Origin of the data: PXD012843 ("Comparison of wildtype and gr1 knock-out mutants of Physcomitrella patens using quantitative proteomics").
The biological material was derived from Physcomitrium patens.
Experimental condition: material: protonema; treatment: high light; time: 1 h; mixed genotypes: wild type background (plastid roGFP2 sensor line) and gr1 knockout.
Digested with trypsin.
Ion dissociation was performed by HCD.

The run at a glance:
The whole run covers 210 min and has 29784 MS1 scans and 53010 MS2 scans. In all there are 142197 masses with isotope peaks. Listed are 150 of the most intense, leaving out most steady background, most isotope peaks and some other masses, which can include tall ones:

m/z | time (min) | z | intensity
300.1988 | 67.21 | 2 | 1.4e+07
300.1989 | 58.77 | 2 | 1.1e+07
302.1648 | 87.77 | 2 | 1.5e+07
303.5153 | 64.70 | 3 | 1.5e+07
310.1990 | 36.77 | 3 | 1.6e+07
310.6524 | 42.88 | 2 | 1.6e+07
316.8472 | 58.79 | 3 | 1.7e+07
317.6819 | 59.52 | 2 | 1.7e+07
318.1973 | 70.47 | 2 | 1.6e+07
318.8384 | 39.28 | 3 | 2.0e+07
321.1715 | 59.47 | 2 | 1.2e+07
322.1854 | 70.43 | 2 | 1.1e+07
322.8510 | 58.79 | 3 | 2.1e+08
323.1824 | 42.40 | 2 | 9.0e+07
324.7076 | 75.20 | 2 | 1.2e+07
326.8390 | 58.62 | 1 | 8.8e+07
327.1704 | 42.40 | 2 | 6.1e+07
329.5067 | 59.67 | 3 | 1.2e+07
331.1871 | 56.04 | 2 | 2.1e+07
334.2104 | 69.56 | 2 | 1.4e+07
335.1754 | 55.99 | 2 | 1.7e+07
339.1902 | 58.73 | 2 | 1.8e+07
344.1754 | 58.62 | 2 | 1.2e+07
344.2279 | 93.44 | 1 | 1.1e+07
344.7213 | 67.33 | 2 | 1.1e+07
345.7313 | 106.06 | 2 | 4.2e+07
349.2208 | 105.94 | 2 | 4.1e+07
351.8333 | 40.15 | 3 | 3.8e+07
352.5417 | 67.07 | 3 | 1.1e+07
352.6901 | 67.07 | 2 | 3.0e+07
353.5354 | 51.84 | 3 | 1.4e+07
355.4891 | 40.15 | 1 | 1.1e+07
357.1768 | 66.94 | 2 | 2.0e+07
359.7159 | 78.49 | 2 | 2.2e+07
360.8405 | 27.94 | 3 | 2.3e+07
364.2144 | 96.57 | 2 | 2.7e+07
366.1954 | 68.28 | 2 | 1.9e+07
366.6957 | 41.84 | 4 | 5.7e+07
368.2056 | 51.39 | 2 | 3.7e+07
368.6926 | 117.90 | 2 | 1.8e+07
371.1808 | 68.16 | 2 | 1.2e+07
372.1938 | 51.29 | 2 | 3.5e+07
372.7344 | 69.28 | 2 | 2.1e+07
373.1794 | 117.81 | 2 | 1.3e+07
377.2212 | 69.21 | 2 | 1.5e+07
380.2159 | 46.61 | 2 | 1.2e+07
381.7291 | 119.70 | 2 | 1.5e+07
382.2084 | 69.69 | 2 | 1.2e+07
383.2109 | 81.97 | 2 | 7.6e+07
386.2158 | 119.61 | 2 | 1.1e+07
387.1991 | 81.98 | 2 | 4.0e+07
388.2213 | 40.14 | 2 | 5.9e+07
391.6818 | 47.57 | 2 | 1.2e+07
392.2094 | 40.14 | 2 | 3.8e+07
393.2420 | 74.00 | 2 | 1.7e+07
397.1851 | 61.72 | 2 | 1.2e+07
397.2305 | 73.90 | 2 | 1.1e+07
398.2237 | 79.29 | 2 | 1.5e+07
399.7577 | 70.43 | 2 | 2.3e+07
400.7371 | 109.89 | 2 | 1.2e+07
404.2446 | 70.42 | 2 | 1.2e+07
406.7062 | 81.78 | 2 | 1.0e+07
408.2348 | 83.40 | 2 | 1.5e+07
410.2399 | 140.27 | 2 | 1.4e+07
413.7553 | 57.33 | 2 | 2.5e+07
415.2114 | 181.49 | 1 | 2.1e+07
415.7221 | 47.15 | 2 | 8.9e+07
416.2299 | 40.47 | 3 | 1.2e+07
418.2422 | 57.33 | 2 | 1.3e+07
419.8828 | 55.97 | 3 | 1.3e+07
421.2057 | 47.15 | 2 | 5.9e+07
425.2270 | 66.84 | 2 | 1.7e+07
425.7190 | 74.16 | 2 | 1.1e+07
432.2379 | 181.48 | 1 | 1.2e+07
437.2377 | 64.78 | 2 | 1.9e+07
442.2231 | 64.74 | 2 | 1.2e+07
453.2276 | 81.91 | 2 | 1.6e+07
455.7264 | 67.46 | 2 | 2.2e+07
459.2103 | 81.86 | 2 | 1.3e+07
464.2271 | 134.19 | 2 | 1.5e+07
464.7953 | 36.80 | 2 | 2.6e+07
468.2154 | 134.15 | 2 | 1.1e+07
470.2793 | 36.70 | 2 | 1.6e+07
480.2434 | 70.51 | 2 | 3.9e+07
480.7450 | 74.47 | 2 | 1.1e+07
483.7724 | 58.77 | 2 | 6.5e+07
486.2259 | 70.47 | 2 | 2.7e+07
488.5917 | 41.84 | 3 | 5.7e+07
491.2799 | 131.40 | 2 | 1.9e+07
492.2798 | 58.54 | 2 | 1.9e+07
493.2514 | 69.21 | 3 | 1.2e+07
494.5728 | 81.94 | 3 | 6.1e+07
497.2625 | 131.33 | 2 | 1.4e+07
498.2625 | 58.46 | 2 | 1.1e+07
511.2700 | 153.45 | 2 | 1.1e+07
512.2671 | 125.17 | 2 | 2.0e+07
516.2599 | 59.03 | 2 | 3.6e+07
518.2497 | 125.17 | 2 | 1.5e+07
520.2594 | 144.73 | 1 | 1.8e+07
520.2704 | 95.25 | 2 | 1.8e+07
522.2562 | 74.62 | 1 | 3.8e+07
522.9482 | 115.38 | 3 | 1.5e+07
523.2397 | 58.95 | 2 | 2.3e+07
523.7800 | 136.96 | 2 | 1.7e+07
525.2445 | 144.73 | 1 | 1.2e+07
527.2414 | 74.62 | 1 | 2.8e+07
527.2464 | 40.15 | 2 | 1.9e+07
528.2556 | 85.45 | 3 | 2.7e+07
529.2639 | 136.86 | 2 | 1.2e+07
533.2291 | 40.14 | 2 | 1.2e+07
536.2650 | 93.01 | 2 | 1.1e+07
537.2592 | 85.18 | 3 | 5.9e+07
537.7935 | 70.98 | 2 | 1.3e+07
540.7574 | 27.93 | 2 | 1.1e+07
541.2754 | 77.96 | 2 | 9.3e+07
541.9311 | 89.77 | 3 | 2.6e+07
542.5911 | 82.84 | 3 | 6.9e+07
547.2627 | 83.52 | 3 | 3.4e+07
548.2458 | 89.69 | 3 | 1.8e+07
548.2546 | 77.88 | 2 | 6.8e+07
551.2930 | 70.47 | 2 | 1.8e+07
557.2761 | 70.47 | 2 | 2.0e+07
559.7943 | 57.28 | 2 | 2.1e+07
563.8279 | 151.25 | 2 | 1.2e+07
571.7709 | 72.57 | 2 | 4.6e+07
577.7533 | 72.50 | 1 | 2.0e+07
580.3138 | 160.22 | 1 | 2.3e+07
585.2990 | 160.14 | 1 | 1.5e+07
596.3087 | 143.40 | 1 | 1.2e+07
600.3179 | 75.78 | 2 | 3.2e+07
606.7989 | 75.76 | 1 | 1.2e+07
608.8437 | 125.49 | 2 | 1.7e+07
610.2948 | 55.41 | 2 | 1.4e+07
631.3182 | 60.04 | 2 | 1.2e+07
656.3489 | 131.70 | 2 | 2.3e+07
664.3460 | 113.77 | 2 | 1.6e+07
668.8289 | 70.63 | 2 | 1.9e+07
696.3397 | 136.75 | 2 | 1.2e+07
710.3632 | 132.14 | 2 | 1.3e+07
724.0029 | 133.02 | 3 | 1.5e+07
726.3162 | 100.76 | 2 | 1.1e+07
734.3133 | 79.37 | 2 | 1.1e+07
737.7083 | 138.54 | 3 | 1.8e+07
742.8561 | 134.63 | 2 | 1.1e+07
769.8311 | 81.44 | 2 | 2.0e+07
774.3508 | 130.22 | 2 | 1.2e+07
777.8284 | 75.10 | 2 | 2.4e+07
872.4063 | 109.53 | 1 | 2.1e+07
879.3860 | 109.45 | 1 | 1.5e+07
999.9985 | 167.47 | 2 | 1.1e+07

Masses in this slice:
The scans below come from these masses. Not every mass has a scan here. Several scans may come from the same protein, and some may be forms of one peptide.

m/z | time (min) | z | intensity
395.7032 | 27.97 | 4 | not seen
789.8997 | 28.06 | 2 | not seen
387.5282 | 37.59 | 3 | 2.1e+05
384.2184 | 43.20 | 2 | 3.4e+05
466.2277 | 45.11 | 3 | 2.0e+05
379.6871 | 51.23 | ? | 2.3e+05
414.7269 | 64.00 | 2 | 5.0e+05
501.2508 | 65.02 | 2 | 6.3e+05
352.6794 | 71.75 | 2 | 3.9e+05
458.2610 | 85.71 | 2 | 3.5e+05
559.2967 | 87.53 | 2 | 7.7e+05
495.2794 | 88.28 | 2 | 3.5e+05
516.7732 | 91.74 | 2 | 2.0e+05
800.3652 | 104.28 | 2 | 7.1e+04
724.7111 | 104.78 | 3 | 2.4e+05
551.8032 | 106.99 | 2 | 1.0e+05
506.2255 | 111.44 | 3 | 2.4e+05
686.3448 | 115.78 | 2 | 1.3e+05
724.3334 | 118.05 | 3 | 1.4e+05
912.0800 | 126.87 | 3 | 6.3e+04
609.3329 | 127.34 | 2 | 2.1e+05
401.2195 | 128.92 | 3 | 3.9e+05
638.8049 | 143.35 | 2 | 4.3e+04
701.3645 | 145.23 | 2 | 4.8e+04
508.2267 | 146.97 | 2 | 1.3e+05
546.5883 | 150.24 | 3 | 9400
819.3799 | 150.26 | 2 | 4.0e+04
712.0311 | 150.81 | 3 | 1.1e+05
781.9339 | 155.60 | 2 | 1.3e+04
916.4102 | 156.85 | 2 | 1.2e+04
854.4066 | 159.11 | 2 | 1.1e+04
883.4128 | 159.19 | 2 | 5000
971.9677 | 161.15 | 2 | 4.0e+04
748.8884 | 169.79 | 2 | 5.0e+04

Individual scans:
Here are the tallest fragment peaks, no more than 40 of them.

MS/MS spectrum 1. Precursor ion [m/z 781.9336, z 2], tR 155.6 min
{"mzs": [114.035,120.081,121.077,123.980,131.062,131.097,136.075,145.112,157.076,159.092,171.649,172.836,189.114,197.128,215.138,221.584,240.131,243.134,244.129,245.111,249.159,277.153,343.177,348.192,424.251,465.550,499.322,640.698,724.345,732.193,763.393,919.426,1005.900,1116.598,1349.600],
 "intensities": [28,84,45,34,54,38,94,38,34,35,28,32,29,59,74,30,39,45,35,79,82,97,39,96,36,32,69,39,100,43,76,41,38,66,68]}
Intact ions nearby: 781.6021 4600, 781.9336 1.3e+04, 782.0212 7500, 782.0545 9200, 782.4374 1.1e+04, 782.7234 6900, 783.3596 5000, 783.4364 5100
Fragment annotation:
mz,ion
499.322,y5
1116.598,y10
277.153,b2 +IY
348.192,b3 +A
249.159,a2
120.081,immonium F
136.075,immonium Y
Likeliest peptide: IYAVFDNQLPAALK
Confidence: moderate, 75%
Source protein: Dynamin-related GTPase (LOC112296152, A9TRW1), if the peptide is right

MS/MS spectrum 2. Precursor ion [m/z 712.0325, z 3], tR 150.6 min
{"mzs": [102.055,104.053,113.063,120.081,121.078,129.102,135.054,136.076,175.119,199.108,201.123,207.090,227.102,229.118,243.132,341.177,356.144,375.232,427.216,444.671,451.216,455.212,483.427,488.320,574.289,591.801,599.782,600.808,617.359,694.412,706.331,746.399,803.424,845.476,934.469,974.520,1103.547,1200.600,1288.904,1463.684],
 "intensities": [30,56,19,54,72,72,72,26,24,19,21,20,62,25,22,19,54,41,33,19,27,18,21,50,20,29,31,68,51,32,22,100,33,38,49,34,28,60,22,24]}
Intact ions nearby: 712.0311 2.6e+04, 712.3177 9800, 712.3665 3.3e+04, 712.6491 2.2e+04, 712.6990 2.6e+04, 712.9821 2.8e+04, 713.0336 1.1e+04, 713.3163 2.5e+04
Fragment annotation:
mz,ion
175.119,y1 +R
375.232,y3 +TV
488.320,y4 +L
617.359,y5 +E
746.399,y6 +E
845.476,y7 +V
974.520,y8 +E
1103.547,y9 +E
1200.600,y10 +P
600.808,y10^2
803.424,b7
934.469,b8 +M
591.801,y10-18^2
199.108,int(PT)
201.123,int(TV)
227.102,int(PE)
229.118,int(VE)
243.132,int(EL)
356.144,int(PEE)
427.216,int(PTVE)
455.212,int(PEEV)
574.289,int(PTVEF)
102.055,immonium E
104.053,immonium M
120.081,immonium F
Likeliest peptide: TKPTVEFMPEEVEELTVR
Confidence: very high, 98%
Source protein: malate dehydrogenase (LOC112294408, A0A2K1J2Y5)

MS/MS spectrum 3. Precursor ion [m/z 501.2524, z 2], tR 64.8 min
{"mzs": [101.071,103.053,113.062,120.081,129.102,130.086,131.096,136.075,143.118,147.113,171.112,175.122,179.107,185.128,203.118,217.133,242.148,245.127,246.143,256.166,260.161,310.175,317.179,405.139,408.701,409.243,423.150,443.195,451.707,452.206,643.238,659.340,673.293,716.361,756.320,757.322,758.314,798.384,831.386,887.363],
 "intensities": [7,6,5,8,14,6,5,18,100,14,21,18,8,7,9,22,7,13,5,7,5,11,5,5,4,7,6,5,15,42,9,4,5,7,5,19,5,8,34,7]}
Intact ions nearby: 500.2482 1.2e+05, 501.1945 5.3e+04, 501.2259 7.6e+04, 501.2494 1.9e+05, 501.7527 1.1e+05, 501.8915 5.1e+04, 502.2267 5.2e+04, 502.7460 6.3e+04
Fragment annotation:
mz,ion
147.113,y1 +K
310.175,y2 +Y
409.243,y3 +V
659.340,y5 +SY
716.361,y6 +G
831.386,y7 +D
171.112,b2 +AV
129.102,y1-18
130.086,y1-17
143.118,a2
423.150,int(DGSY)
136.075,immonium Y
Likeliest peptide: AVDGSYVYK
Confidence: high, 95%
Source protein: Guanosine nucleotide diphosphate dissociation inhibitor (LOC112274546, A9SJS2)

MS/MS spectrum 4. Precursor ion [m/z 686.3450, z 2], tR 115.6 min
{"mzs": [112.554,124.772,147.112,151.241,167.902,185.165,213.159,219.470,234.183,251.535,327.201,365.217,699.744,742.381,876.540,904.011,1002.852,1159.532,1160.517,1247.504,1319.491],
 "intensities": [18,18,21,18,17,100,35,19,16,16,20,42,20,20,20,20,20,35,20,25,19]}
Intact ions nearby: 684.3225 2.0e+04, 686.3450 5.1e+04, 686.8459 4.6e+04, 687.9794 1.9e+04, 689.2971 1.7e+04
Fragment annotation:
mz,ion
147.112,y1 +K
365.217,y3 +AF
742.381,y6 +DYV
1159.532,y10
213.159,b2 +LV
327.201,b3 +N
185.165,a2
Likeliest peptide: LVNSTDDYVAFK
Confidence: high, 90%
Source protein: MSP domain-containing protein (LOC112276294, A0A2K1IFK4)

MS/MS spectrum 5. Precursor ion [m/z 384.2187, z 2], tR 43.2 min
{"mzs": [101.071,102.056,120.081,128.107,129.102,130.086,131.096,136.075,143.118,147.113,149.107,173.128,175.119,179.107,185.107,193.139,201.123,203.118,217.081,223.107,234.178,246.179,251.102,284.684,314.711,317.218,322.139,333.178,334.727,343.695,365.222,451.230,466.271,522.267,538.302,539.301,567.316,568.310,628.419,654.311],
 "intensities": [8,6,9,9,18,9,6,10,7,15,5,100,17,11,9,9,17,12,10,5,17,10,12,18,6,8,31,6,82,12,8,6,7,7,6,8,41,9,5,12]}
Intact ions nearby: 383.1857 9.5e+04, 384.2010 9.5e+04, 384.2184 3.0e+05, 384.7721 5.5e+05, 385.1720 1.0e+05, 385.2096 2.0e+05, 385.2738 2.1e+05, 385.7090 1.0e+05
Fragment annotation:
mz,ion
147.113,y1 +K
246.179,y2 +V
317.218,y3 +A
567.316,y5 +SY
201.123,b2 +TV
129.102,y1-18
130.086,y1-17
173.128,a2
322.139,int(SYA)
136.075,immonium Y
Likeliest peptide: TVSYAVK
Confidence: high, 95%
Source protein: pyridoxal 5'-phosphate synthase (glutamine hydrolyzing) (LOC112278226, A9S7G3)

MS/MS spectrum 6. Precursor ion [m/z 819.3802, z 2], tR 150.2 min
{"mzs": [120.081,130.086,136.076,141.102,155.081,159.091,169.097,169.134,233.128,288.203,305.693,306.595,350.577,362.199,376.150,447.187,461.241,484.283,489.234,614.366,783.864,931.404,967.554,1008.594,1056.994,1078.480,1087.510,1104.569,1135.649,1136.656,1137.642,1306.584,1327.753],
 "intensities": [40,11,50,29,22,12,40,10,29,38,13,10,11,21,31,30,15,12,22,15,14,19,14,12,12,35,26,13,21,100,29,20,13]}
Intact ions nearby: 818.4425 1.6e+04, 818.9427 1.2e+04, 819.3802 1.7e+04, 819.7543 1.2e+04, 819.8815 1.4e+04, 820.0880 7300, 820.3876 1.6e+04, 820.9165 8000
Fragment annotation:
mz,ion
362.199,y3 +SQK
931.404,y7
1078.480,y8 +F
1306.584,y10 +DL
783.864,y12^2 +PY
169.097,b2 +AP
447.187,b4 +YD
130.086,y1-17
141.102,a2
376.150,int(PYD)
489.234,int(PYDL)
120.081,immonium F
136.076,immonium Y
Likeliest peptide: APYDLFENYYSQK
Confidence: very high, 99%
Source protein: Endoplasmin homolog (LOC112291538, A9SVT7)

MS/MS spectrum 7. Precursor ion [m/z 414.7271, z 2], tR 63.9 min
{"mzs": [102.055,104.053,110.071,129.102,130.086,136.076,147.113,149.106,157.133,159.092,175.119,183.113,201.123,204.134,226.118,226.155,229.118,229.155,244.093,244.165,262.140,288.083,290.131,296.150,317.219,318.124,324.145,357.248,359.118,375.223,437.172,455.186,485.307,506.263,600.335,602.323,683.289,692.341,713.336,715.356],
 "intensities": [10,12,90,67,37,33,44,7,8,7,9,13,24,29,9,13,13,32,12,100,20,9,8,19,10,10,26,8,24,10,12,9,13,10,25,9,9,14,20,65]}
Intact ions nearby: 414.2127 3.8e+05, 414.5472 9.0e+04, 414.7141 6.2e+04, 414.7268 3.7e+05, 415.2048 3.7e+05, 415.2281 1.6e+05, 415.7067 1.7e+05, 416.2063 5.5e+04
Fragment annotation:
mz,ion
147.113,y1 +K
244.165,y2 +P
357.248,y3 +L
485.307,y5 +GA
600.335,y6 +D
715.356,y7 +D
229.118,b2 +ID
129.102,y1-18
130.086,y1-17
226.155,y2-18
201.123,a2
244.093,int(DGA)
288.083,int(DDG)
359.118,int(DDGA)
Likeliest peptide: IDDGALPK
Confidence: very high, 99%
Source protein: Endoplasmin homolog (LOC112291538, A9SVT7)

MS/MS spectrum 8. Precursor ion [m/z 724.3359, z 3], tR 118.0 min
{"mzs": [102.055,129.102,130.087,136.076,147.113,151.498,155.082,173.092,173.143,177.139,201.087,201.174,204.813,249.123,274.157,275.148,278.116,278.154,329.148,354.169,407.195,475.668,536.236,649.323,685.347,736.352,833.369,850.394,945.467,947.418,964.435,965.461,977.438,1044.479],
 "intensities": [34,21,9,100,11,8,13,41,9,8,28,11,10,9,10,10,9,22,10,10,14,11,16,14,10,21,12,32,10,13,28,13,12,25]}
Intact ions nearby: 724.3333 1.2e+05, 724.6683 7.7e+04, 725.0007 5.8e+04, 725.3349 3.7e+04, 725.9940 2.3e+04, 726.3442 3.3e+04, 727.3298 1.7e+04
Fragment annotation:
mz,ion
147.113,y1 +K
278.154,y2 +M
407.195,y3 +E
536.236,y4 +E
649.323,y5 +L
736.352,y6 +S
850.394,y7 +N
964.435,y8 +N
201.087,b2 +AE
329.148,b3 +Q
685.347,b6 +DKL
1044.479,b9 +TEE
947.418,b16^2
129.102,y1-18
130.087,y1-17
833.369,y7-17
977.438,y16-17^2
173.092,a2
102.055,immonium E
136.076,immonium Y
Likeliest peptide: AEQDKLTEEYNNSLEEMK
Confidence: very high, 99%
Source protein: Uncharacterized protein (LOC112293625, A9SIC8)

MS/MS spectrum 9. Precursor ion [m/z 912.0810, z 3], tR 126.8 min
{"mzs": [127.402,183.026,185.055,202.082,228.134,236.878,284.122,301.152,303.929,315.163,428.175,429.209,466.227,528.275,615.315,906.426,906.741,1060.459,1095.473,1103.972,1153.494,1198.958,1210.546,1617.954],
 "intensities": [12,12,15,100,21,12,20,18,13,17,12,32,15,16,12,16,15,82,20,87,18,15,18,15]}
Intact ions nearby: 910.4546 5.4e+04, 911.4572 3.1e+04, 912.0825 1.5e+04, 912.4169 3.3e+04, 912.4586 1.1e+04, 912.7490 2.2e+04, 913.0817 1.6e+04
Fragment annotation:
mz,ion
906.426,y7
1060.459,y18^2
1103.972,y19^2 +S
1153.494,y20^2 +V
1210.546,y21^2 +N
202.082,b2 +SN
315.163,b3 +L
429.209,b4 +N
528.275,b5 +V
615.315,b6 +S
1095.473,y19-17^2
185.055,b2-17
228.134,int(NL)
284.122,int(PDA)
301.152,int(NVS)
Likeliest peptide: SNLNVSPDATVEEDEVEEETEKDR
Confidence: high, 90%
Source protein: Endoplasmin homolog (LOC112291538, A9SVT7)

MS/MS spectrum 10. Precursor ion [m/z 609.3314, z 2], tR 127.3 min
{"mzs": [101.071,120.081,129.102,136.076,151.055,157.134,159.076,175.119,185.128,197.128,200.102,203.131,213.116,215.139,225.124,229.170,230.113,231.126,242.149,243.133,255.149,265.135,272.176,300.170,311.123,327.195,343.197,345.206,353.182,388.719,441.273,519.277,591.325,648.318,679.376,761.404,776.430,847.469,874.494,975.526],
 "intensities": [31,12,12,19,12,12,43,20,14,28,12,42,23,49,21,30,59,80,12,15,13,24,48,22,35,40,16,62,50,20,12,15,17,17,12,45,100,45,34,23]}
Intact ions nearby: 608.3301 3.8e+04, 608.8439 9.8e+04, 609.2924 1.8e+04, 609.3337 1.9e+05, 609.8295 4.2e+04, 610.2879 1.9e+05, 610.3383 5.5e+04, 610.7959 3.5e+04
Fragment annotation:
mz,ion
175.119,y1 +R
679.376,y5
776.430,y6 +P
388.719,y6^2
847.469,y7 +A
975.526,y8 +Q
243.133,b2 +EI
225.124,b2-18
353.182,b3-18
215.139,a2
343.197,a3
101.071,immonium Q
136.076,immonium Y
Likeliest peptide: EIQAPYELVR
Confidence: very high, 99%
Source protein: pyridoxal 5'-phosphate synthase (glutamine hydrolyzing) (LOC112278226, A9S7G3)
Likely interfering peptide: TGALLLEGDSIK, 2+, precursor 608.84. Ions: b2 159.076, b3 230.113, y5 519.277, y6 648.318, y7 761.404, y8 874.494

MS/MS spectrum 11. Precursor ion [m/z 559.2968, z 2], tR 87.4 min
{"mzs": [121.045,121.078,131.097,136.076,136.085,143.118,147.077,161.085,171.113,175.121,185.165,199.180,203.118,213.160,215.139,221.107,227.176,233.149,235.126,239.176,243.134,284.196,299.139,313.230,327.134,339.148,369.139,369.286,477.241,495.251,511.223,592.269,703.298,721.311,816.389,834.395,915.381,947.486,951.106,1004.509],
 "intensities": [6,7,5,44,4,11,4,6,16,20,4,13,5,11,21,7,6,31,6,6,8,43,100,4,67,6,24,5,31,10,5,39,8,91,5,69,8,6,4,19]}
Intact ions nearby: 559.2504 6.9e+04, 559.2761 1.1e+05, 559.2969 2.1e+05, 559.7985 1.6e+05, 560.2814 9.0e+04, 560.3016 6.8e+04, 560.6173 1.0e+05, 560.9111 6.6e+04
Fragment annotation:
mz,ion
175.121,y1 +R
477.241,y4 +TSN
592.269,y5 +D
721.311,y6 +E
834.395,y7 +I
947.486,y8 +I
1004.509,y9 +G
171.113,b2 +LG
284.196,b3 +I
703.298,y6-18
816.389,y7-18
143.118,a2
199.180,int(II-28)
215.139,int(IE-28)
227.176,int(II)
243.134,int(IE)
Likeliest peptide: LGIIEDTSNR
Confidence: very high, 99%
Source protein: Endoplasmin homolog (LOC112291538, A9SVT7)

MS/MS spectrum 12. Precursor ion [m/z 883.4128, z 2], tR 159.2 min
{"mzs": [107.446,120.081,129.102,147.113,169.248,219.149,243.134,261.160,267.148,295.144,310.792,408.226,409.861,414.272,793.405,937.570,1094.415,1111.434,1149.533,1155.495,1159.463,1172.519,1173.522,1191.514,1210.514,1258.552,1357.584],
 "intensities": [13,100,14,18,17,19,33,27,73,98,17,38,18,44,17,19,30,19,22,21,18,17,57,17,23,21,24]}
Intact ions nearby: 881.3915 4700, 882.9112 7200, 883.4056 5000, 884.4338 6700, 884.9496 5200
Fragment annotation:
mz,ion
147.113,y1 +K
1111.434,y9
1210.514,y10 +V
1357.584,y11 +F
295.144,b2 +FF
408.226,b3 +I
129.102,y1-18
1094.415,y9-17
267.148,a2
261.160,int(FI)
120.081,immonium F
Likeliest peptide: FFIFVQNYDEEDAK with an M+1 precursor
Confidence: high, 90%
Source protein: Guanosine nucleotide diphosphate dissociation inhibitor (LOC112274546, A9SJS2)

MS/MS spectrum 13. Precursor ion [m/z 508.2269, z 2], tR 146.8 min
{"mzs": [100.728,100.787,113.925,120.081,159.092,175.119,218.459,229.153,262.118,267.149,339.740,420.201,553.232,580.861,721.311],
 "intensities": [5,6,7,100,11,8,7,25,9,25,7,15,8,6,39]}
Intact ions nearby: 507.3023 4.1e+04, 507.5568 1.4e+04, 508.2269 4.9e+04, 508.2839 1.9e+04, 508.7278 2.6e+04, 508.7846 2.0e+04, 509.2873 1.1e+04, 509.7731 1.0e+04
Fragment annotation:
mz,ion
175.119,y1 +R
420.201,y3 +NM
721.311,y5 +WD
267.149,a2
120.081,immonium F
159.092,immonium W
Likeliest peptide: FFWDNMR
Confidence: high, 85%
Source protein: Uncharacterized protein (LOC112293625, A9SIC8)

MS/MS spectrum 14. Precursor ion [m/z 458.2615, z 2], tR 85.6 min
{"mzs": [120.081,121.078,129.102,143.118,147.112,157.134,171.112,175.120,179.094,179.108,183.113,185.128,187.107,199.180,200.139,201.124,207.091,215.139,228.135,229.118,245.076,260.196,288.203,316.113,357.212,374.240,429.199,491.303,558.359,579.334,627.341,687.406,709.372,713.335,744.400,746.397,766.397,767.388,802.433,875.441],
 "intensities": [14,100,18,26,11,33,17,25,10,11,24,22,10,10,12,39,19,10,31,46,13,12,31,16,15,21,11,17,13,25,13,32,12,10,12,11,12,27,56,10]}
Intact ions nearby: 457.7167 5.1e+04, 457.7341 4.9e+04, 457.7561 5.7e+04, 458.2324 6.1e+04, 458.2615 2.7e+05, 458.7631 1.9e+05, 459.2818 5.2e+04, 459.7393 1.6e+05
Fragment annotation:
mz,ion
147.112,y1 +K
260.196,y2 +L
374.240,y3 +N
558.359,y5 +AI
687.406,y6 +E
802.433,y7 +D
229.118,b2 +ID
429.199,b4 +EA
129.102,y1-18
357.212,y3-17
201.124,a2
316.113,int(DEA)
Likeliest peptide: IDEAINLK
Confidence: very high, 99%
Source protein: Probable voltage-gated potassium channel subunit beta (LOC112292766, A9SIQ5)

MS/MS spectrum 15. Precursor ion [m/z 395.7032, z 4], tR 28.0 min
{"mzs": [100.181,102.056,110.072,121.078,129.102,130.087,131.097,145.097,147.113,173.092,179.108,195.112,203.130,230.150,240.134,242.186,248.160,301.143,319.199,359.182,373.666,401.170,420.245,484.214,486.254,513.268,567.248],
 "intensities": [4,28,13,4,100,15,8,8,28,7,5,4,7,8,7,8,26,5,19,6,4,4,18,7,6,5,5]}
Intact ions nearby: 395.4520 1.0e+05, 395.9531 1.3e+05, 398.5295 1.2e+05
Fragment annotation:
mz,ion
147.113,y1 +K
248.160,y2 +T
319.199,y3 +A
420.245,y4 +T
242.186,b2 +LK
486.254,b4 +ED
129.102,y1-18
130.087,y1-17
230.150,y2-18
102.056,immonium E
Likeliest peptide: LKEDTKEDAETATK with an M+1 precursor
Confidence: high, 90%
Source protein: Uncharacterized protein (LOC112293625, A9SIC8)

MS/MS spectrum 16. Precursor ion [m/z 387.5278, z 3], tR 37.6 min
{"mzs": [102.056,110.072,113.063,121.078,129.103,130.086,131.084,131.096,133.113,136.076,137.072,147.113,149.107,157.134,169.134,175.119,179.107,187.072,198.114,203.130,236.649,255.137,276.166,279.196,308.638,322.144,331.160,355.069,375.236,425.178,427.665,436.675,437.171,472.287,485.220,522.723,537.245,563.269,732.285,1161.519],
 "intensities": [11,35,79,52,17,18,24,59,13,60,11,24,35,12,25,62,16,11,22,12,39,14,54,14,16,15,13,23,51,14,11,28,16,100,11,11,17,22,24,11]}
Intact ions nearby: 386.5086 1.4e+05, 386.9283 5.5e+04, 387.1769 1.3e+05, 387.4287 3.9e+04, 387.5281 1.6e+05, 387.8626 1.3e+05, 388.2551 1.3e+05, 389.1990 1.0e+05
Fragment annotation:
mz,ion
175.119,y1 +R
276.166,y2 +T
375.236,y3 +V
472.287,y4 +P
236.649,y4^2
187.072,b2 +GE
425.178,b4 +HT
102.056,immonium E
110.072,immonium H
136.076,immonium Y
Likeliest peptide: GEHTYTPVTR
Confidence: very high, 99%
Source protein: Phytepsin (LOC112283085, A0A2K1KF72)

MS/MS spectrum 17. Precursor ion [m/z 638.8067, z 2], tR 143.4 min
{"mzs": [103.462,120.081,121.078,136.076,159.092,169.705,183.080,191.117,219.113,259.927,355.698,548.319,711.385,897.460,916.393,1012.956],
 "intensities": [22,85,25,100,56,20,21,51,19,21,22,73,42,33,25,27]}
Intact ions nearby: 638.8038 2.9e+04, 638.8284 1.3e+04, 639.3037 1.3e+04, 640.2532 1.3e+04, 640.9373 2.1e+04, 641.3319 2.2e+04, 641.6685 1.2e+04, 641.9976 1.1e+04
Fragment annotation:
mz,ion
548.319,y4
711.385,y5 +Y
897.460,y6 +W
136.076,immonium Y
159.092,immonium W
Likeliest peptide: ESYWYPYIR
Confidence: high, 85%
Source protein: Rubisco LSMT substrate-binding domain-containing protein (LOC112287952, A0A2K1JZJ2)

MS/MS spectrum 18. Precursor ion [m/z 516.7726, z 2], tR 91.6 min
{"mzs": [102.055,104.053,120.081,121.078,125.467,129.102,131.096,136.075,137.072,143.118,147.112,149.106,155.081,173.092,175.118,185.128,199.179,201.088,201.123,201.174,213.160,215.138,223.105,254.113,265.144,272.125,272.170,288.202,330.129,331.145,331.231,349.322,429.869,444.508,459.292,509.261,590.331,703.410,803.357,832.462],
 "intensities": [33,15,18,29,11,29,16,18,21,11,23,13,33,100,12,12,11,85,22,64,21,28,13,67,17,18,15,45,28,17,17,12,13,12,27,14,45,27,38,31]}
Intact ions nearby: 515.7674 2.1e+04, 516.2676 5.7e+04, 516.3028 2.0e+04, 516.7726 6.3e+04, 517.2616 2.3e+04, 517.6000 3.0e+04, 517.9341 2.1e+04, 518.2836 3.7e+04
Fragment annotation:
mz,ion
147.112,y1 +K
331.231,y3 +AI
459.292,y5 +GA
590.331,y6 +M
703.410,y7 +I
832.462,y8 +E
201.088,b2 +AE
330.129,b3 +E
129.102,y1-18
173.092,a2
331.145,int(MGAA)
102.055,immonium E
104.053,immonium M
Likeliest peptide: AEEIMGAAIK
Confidence: very high, 99%
Source protein: Probable voltage-gated potassium channel subunit beta (LOC112292766, A9SIQ5)

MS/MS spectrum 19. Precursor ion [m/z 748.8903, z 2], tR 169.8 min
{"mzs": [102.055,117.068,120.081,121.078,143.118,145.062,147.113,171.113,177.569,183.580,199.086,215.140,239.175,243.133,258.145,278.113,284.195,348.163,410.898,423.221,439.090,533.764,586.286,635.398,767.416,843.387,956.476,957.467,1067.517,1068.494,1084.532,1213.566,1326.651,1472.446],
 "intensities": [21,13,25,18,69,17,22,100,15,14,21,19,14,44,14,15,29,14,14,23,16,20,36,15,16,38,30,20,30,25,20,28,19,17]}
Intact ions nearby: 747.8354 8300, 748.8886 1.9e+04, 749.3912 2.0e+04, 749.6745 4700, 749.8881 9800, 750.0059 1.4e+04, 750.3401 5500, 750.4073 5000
Fragment annotation:
mz,ion
147.113,y1 +K
423.221,y3 +FE
586.286,y4 +Y
843.387,y6 +EQ
956.476,y7 +L
1084.532,y8 +Q
1213.566,y9 +E
1326.651,y10 +L
171.113,b2 +AV
284.195,b3 +L
258.145,y2-18
1067.517,y8-17
533.764,y8-18^2
143.118,a2
215.140,int(LE-28)
243.133,int(LE)
102.055,immonium E
120.081,immonium F
Likeliest peptide: AVLEQLEQYFEK
Confidence: high, 90%
Source protein: Rubisco LSMT substrate-binding domain-containing protein (LOC112287952, A0A2K1JZJ2)

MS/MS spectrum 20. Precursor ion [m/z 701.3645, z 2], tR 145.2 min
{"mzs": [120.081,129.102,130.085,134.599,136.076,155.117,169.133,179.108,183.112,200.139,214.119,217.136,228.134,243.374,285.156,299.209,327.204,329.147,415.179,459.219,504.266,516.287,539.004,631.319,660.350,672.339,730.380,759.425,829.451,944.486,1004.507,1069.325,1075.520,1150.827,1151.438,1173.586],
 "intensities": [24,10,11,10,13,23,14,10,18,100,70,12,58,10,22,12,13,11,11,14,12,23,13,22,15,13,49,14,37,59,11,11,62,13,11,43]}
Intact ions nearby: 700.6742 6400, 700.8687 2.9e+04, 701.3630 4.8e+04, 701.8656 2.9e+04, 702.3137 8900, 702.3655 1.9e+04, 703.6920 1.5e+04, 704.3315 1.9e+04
Fragment annotation:
mz,ion
516.287,y5
631.319,y6 +D
730.380,y7 +V
829.451,y8 +V
944.486,y9 +D
1075.520,y10 +M
214.119,b3 +GGV
327.204,b4 +I
672.339,b7 +MDV
299.209,a4
Likeliest peptide: GGVIMDVVDAAQAR
Confidence: very high, 99%
Source protein: pyridoxal 5'-phosphate synthase (glutamine hydrolyzing) (LOC112278226, A9S7G3)

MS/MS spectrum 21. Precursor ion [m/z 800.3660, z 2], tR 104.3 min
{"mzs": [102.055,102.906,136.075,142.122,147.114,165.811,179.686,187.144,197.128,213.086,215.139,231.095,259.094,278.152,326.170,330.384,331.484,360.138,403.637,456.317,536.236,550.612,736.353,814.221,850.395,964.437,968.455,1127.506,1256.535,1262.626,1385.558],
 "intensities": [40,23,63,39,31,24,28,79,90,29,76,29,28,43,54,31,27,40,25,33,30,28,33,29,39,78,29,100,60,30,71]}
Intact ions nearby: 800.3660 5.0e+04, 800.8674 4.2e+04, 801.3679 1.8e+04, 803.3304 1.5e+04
Compared with scan 8, this peptide measures about 571.27 Da lighter. Recurring here: that scan's y1, y2, y4, y6, y7 and y8.
Fragment annotation:
mz,ion
147.114,y1 +K
278.152,y2 +M
536.236,y4 +EE
736.353,y6 +SL
850.395,y7 +N
964.437,y8 +N
1127.506,y9 +Y
1256.535,y10 +E
215.139,b2 +LT
197.128,b2-18
326.170,b3-18
187.144,a2
213.086,int(TE-18)
231.095,int(TE)
259.094,int(EE)
360.138,int(TEE)
102.055,immonium E
136.075,immonium Y
Likeliest peptide: LTEEYNNSLEEMK
Confidence: very high, 99%
Source protein: Uncharacterized protein (LOC112293625, A9SIC8)

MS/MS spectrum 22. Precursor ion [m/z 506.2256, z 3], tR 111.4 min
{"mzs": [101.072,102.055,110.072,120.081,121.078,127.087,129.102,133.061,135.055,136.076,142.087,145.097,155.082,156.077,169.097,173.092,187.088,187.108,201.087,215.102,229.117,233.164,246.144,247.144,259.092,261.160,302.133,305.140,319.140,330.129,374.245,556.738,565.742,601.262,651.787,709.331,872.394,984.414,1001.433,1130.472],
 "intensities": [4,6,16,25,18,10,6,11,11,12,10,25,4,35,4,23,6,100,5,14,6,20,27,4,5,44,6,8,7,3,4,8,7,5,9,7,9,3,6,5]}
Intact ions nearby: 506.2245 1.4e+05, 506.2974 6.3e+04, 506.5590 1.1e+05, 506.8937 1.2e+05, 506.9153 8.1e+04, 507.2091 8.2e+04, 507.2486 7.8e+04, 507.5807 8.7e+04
Fragment annotation:
mz,ion
156.077,y1 +H
319.140,y2 +Y
709.331,y5 +DKF
872.394,y6 +Y
1001.433,y7 +E
1130.472,y8 +E
565.742,y8^2
601.262,y9^2 +A
651.787,y10^2 +T
215.102,b2 +DV
984.414,y7-17
556.738,y8-18^2
187.108,a2
145.097,int(TA-28)
155.082,int(TA-18)
173.092,int(TA)
201.087,int(AE)
259.092,int(EE)
302.133,int(TAE)
330.129,int(AEE)
102.055,immonium E
110.072,immonium H
120.081,immonium F
136.076,immonium Y
Likeliest peptide: DVTAEEYDKFYH
Confidence: very high, 99%
Source protein: Endoplasmin homolog (LOC112291538, A9SVT7)

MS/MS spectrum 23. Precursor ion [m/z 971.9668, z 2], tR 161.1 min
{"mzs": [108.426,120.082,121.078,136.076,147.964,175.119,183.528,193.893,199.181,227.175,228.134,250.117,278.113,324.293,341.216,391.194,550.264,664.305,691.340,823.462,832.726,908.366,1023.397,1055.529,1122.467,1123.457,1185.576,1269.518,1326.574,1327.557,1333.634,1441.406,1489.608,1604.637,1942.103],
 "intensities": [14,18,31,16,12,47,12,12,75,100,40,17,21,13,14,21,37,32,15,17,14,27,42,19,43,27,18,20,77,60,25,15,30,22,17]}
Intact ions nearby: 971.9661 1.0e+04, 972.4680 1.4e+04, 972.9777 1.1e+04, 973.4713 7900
Fragment annotation:
mz,ion
175.119,y1 +R
550.264,y4 +PYD
664.305,y5 +N
908.366,y7 +ED
1023.397,y8 +D
1122.467,y9 +V
1269.518,y10 +F
1326.574,y11 +G
1489.608,y12 +Y
227.175,b2 +LL
199.181,a2
228.134,int(LN)
250.117,int(NY-28)
278.113,int(NY)
341.216,int(LLN)
391.194,int(LNY)
120.082,immonium F
136.076,immonium Y
Likeliest peptide: LLLNYGFVDEDNPYDR
Confidence: very high, 99%
Source protein: Rubisco LSMT substrate-binding domain-containing protein (LOC112287952, A0A2K1JZJ2)

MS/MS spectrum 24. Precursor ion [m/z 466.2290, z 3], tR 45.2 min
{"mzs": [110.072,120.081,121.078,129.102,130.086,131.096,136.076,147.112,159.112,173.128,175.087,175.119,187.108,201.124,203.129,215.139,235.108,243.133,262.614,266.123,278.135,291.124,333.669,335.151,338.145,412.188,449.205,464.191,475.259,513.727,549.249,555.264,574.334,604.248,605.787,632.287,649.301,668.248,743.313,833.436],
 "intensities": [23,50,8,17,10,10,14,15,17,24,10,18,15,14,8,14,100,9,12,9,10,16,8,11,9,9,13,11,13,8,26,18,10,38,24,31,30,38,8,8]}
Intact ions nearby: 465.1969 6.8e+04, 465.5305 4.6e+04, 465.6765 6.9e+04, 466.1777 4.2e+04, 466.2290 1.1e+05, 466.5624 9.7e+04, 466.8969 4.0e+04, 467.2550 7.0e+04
Fragment annotation:
mz,ion
147.112,y1 +K
632.287,y6
449.205,y8^2 +HQ
513.727,y9^2 +E
549.249,y10^2 +A
605.787,y11^2 +L
649.301,y12^2 +S
187.108,b2 +VS
129.102,y1-18
130.086,y1-17
743.313,y7-17
159.112,a2
338.145,int(AEH)
110.072,immonium H
Likeliest peptide: VSLAEHQPSEGDK
Confidence: very high, 99%
Source protein: Rubisco LSMT substrate-binding domain-containing protein (LOC112287952, A0A2K1JZJ2)

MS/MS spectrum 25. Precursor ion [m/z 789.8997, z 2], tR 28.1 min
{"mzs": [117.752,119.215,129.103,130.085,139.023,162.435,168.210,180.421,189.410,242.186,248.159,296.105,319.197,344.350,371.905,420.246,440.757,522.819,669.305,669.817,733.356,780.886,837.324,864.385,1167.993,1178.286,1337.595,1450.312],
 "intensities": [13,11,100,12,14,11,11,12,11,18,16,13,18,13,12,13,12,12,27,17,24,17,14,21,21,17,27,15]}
Fragment annotation:
mz,ion
248.159,y2 +TK
319.197,y3 +A
420.246,y4 +T
864.385,y8
1337.595,y12
669.305,y12^2
733.356,y13^2 +K
242.186,b2 +LK
129.103,y1-18
130.085,y1-17
780.886,prec-18^2
Likeliest peptide: LKEDTKEDAETATK
Confidence: high, 90%
Source protein: Uncharacterized protein (LOC112293625, A9SIC8)

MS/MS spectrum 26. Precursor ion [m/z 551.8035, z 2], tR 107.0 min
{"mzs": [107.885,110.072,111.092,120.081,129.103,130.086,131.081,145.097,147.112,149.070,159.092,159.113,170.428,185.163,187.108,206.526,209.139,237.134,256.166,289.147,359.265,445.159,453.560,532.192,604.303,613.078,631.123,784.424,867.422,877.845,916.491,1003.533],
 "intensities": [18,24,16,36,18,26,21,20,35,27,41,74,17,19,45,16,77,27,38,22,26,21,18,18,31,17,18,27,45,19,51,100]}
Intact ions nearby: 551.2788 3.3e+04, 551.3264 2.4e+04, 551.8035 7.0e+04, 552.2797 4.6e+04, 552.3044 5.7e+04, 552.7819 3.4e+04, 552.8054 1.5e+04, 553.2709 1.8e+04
Fragment annotation:
mz,ion
147.112,y1 +K
359.265,y3 +LV
916.491,y8
1003.533,y9 +S
187.108,b2 +VS
532.192,b5 +DDD
129.103,y1-18
130.086,y1-17
159.113,a2
445.159,int(DDDV)
Likeliest peptide: VSDDDVILVK
Confidence: very high, 99%
Source protein: T-complex protein 1 subunit alpha (LOC112288163, A9S0G1)

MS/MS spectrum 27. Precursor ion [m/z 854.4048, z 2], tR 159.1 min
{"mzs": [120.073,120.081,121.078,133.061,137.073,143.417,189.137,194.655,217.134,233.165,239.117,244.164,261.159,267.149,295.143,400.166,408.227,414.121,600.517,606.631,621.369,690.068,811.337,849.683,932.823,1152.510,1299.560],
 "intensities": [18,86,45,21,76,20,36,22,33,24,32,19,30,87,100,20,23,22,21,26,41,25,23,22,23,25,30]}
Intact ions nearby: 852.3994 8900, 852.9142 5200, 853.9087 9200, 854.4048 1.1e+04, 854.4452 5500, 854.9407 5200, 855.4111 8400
Fragment annotation:
mz,ion
811.337,y7
1152.510,y10 +VQN
1299.560,y11 +F
295.143,b2 +FF
408.227,b3 +I
267.149,a2
120.081,immonium F
Likeliest peptide: FFIFVQNYDEADAK with an M+1 precursor
Confidence: moderate, 65%
Source protein: a variant or close relative of Guanosine nucleotide diphosphate dissociation inhibitor (LOC112274546, A9SJS2), if the peptide is right

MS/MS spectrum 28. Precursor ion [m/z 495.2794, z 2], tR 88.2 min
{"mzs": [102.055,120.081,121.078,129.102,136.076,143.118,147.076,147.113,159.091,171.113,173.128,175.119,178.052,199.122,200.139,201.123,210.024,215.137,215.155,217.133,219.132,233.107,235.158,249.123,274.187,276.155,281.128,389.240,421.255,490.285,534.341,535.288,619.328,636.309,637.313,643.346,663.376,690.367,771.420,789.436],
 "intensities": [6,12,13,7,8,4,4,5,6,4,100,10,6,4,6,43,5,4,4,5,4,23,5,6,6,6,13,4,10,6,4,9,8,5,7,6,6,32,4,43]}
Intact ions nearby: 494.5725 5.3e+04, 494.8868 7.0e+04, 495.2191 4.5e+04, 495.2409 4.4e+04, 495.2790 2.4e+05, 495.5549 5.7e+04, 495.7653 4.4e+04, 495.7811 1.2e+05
Fragment annotation:
mz,ion
147.113,y1 +K
276.155,y2 +E
389.240,y3 +L
490.285,y4 +T
619.328,y5 +E
690.367,y6 +A
789.436,y7 +V
201.123,b2 +SL
129.102,y1-18
771.420,y7-18
173.128,a2
143.118,int(VA-28)
171.113,int(VA)
215.137,int(TL)
102.055,immonium E
Likeliest peptide: SLVAETLEK
Confidence: very high, 99%
Source protein: Probable voltage-gated potassium channel subunit beta (LOC112292766, A9SIQ5)

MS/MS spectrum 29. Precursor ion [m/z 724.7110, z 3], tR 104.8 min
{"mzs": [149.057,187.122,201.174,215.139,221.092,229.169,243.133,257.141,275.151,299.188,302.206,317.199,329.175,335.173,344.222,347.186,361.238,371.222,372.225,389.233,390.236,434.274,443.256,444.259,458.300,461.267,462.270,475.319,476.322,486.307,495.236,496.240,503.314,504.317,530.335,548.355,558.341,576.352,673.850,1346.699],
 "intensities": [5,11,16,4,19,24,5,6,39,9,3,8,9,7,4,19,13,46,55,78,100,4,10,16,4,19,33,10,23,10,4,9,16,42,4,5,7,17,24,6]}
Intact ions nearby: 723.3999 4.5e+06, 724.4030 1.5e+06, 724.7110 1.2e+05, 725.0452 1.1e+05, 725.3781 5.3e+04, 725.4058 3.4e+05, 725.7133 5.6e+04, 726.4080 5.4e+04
Fragment annotation:
mz,ion
1346.699,y13
673.850,y13^2
243.133,b2 +LE
215.139,a2
Likeliest peptide: LEENLGAVPAGSTTDSEVVKR
Confidence: low, 60%
Source protein: Endoplasmin homolog (LOC112291538, A9SVT7), if the peptide is right

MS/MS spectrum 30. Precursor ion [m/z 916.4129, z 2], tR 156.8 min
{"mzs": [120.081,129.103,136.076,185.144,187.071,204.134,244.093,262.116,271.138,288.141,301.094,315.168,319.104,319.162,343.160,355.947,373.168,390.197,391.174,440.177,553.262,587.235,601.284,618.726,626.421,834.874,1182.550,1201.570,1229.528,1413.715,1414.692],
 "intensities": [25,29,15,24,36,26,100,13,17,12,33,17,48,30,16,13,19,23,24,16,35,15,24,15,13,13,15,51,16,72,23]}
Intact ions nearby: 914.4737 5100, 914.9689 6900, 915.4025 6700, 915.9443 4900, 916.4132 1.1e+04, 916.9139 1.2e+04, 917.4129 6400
Fragment annotation:
mz,ion
204.134,y2 +GK
319.162,y3 +N(deam)
390.197,y4 +A
553.262,y5 +Y
187.071,b2 +DA
244.093,b3 +G
343.160,b4 +V
129.103,y1-18
373.168,y4-17
440.177,b5-17
315.168,a4
262.116,int(NF)
271.138,int(GVN)
120.081,immonium F
136.076,immonium Y
Likeliest peptide: DAGVNFFDNAEVYAN(deam)GK
Confidence: high, 90%
Source protein: Probable voltage-gated potassium channel subunit beta (LOC112292766, A9SIQ5)

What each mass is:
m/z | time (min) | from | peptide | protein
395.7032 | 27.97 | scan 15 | LKEDTKEDAETATK with an M+1 precursor | Uncharacterized protein (A9SIC8)
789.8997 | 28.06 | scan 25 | LKEDTKEDAETATK | Uncharacterized protein (A9SIC8)
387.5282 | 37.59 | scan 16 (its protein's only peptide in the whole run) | GEHTYTPVTR | Phytepsin (A0A2K1KF72) (rests on one peptide)
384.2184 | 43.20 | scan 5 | TVSYAVK | pyridoxal 5'-phosphate synthase (glutamine hydrolyzing) (A9S7G3)
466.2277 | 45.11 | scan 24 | VSLAEHQPSEGDK | Rubisco LSMT substrate-binding domain-containing protein (A0A2K1JZJ2)
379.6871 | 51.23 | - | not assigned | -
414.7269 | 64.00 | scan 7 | IDDGALPK | Endoplasmin homolog (A9SVT7)
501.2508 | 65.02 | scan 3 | AVDGSYVYK | Guanosine nucleotide diphosphate dissociation inhibitor (A9SJS2)
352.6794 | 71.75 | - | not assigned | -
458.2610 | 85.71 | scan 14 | IDEAINLK | Probable voltage-gated potassium channel subunit beta (A9SIQ5)
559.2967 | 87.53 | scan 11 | LGIIEDTSNR | Endoplasmin homolog (A9SVT7)
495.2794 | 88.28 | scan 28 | SLVAETLEK | Probable voltage-gated potassium channel subunit beta (A9SIQ5)
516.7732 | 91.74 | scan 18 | AEEIMGAAIK | Probable voltage-gated potassium channel subunit beta (A9SIQ5)
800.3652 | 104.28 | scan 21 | LTEEYNNSLEEMK | Uncharacterized protein (A9SIC8)
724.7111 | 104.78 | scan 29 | LEENLGAVPAGSTTDSEVVKR (uncertain) | Endoplasmin homolog (A9SVT7), if the peptide is right
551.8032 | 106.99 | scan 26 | VSDDDVILVK | T-complex protein 1 subunit alpha (A9S0G1)
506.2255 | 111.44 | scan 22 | DVTAEEYDKFYH | Endoplasmin homolog (A9SVT7)
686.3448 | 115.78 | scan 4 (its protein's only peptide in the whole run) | LVNSTDDYVAFK | MSP domain-containing protein (A0A2K1IFK4) (rests on one peptide)
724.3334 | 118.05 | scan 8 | AEQDKLTEEYNNSLEEMK | Uncharacterized protein (A9SIC8)
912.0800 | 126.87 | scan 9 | SNLNVSPDATVEEDEVEEETEKDR | Endoplasmin homolog (A9SVT7)
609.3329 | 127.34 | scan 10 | EIQAPYELVR | pyridoxal 5'-phosphate synthase (glutamine hydrolyzing) (A9S7G3)
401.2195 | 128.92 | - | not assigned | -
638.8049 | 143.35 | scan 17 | ESYWYPYIR | Rubisco LSMT substrate-binding domain-containing protein (A0A2K1JZJ2)
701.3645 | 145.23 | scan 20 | GGVIMDVVDAAQAR | pyridoxal 5'-phosphate synthase (glutamine hydrolyzing) (A9S7G3)
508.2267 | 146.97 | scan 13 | FFWDNMR | Uncharacterized protein (A9SIC8)
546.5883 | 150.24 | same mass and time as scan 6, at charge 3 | APYDLFENYYSQK | Endoplasmin homolog (A9SVT7)
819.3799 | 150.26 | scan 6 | APYDLFENYYSQK | Endoplasmin homolog (A9SVT7)
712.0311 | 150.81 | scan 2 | TKPTVEFMPEEVEELTVR | malate dehydrogenase (A0A2K1J2Y5)
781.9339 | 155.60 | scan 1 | IYAVFDNQLPAALK (uncertain) | Dynamin-related GTPase (A9TRW1), if the peptide is right
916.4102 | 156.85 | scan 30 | DAGVNFFDNAEVYAN(deam)GK | Probable voltage-gated potassium channel subunit beta (A9SIQ5)
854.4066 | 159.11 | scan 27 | FFIFVQNYDEADAK with an M+1 precursor (uncertain) | a variant or close relative of Guanosine nucleotide diphosphate dissociation inhibitor (A9SJS2), if the peptide is right
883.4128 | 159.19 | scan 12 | FFIFVQNYDEEDAK with an M+1 precursor | Guanosine nucleotide diphosphate dissociation inhibitor (A9SJS2)
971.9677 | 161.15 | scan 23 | LLLNYGFVDEDNPYDR | Rubisco LSMT substrate-binding domain-containing protein (A0A2K1JZJ2)
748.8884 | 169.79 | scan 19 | AVLEQLEQYFEK | Rubisco LSMT substrate-binding domain-containing protein (A0A2K1JZJ2)

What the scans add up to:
- Scans 3 and 12: 2 peptides of Guanosine nucleotide diphosphate dissociation inhibitor (LOC112274546, A9SJS2). These scans cover residues 103-111 and 142-155 of its 444 residues. Scan 27 may belong here too.
- Scans 5, 10 and 20: 3 peptides of pyridoxal 5'-phosphate synthase (glutamine hydrolyzing) (LOC112278226, A9S7G3). These scans cover residues 25-31, 40-53 and 209-218 of its 314 residues.
- Scans 6, 7, 9, 11 and 22: 5 peptides of Endoplasmin homolog (LOC112291538, A9SVT7). These scans cover residues 45-52, 357-368, 403-415, 528-537 and 775-798 of its 849 residues. Scan 29 may belong here too.
- Scans 8, 13, 15, 21 and 25: 4 peptides of Uncharacterized protein (LOC112293625, A9SIC8). These scans cover residues 162-175, 199-216 and 485-491 of its 625 residues.
- Scans 14, 18, 28 and 30: 4 peptides of Probable voltage-gated potassium channel subunit beta (LOC112292766, A9SIQ5). These scans cover residues 42-68, 242-250 and 313-320 of its 323 residues.
- Scans 17, 19, 23 and 24: 4 peptides of Rubisco LSMT substrate-binding domain-containing protein (LOC112287952, A0A2K1JZJ2). These scans cover residues 114-126, 193-201, 356-371 and 452-463 of its 530 residues.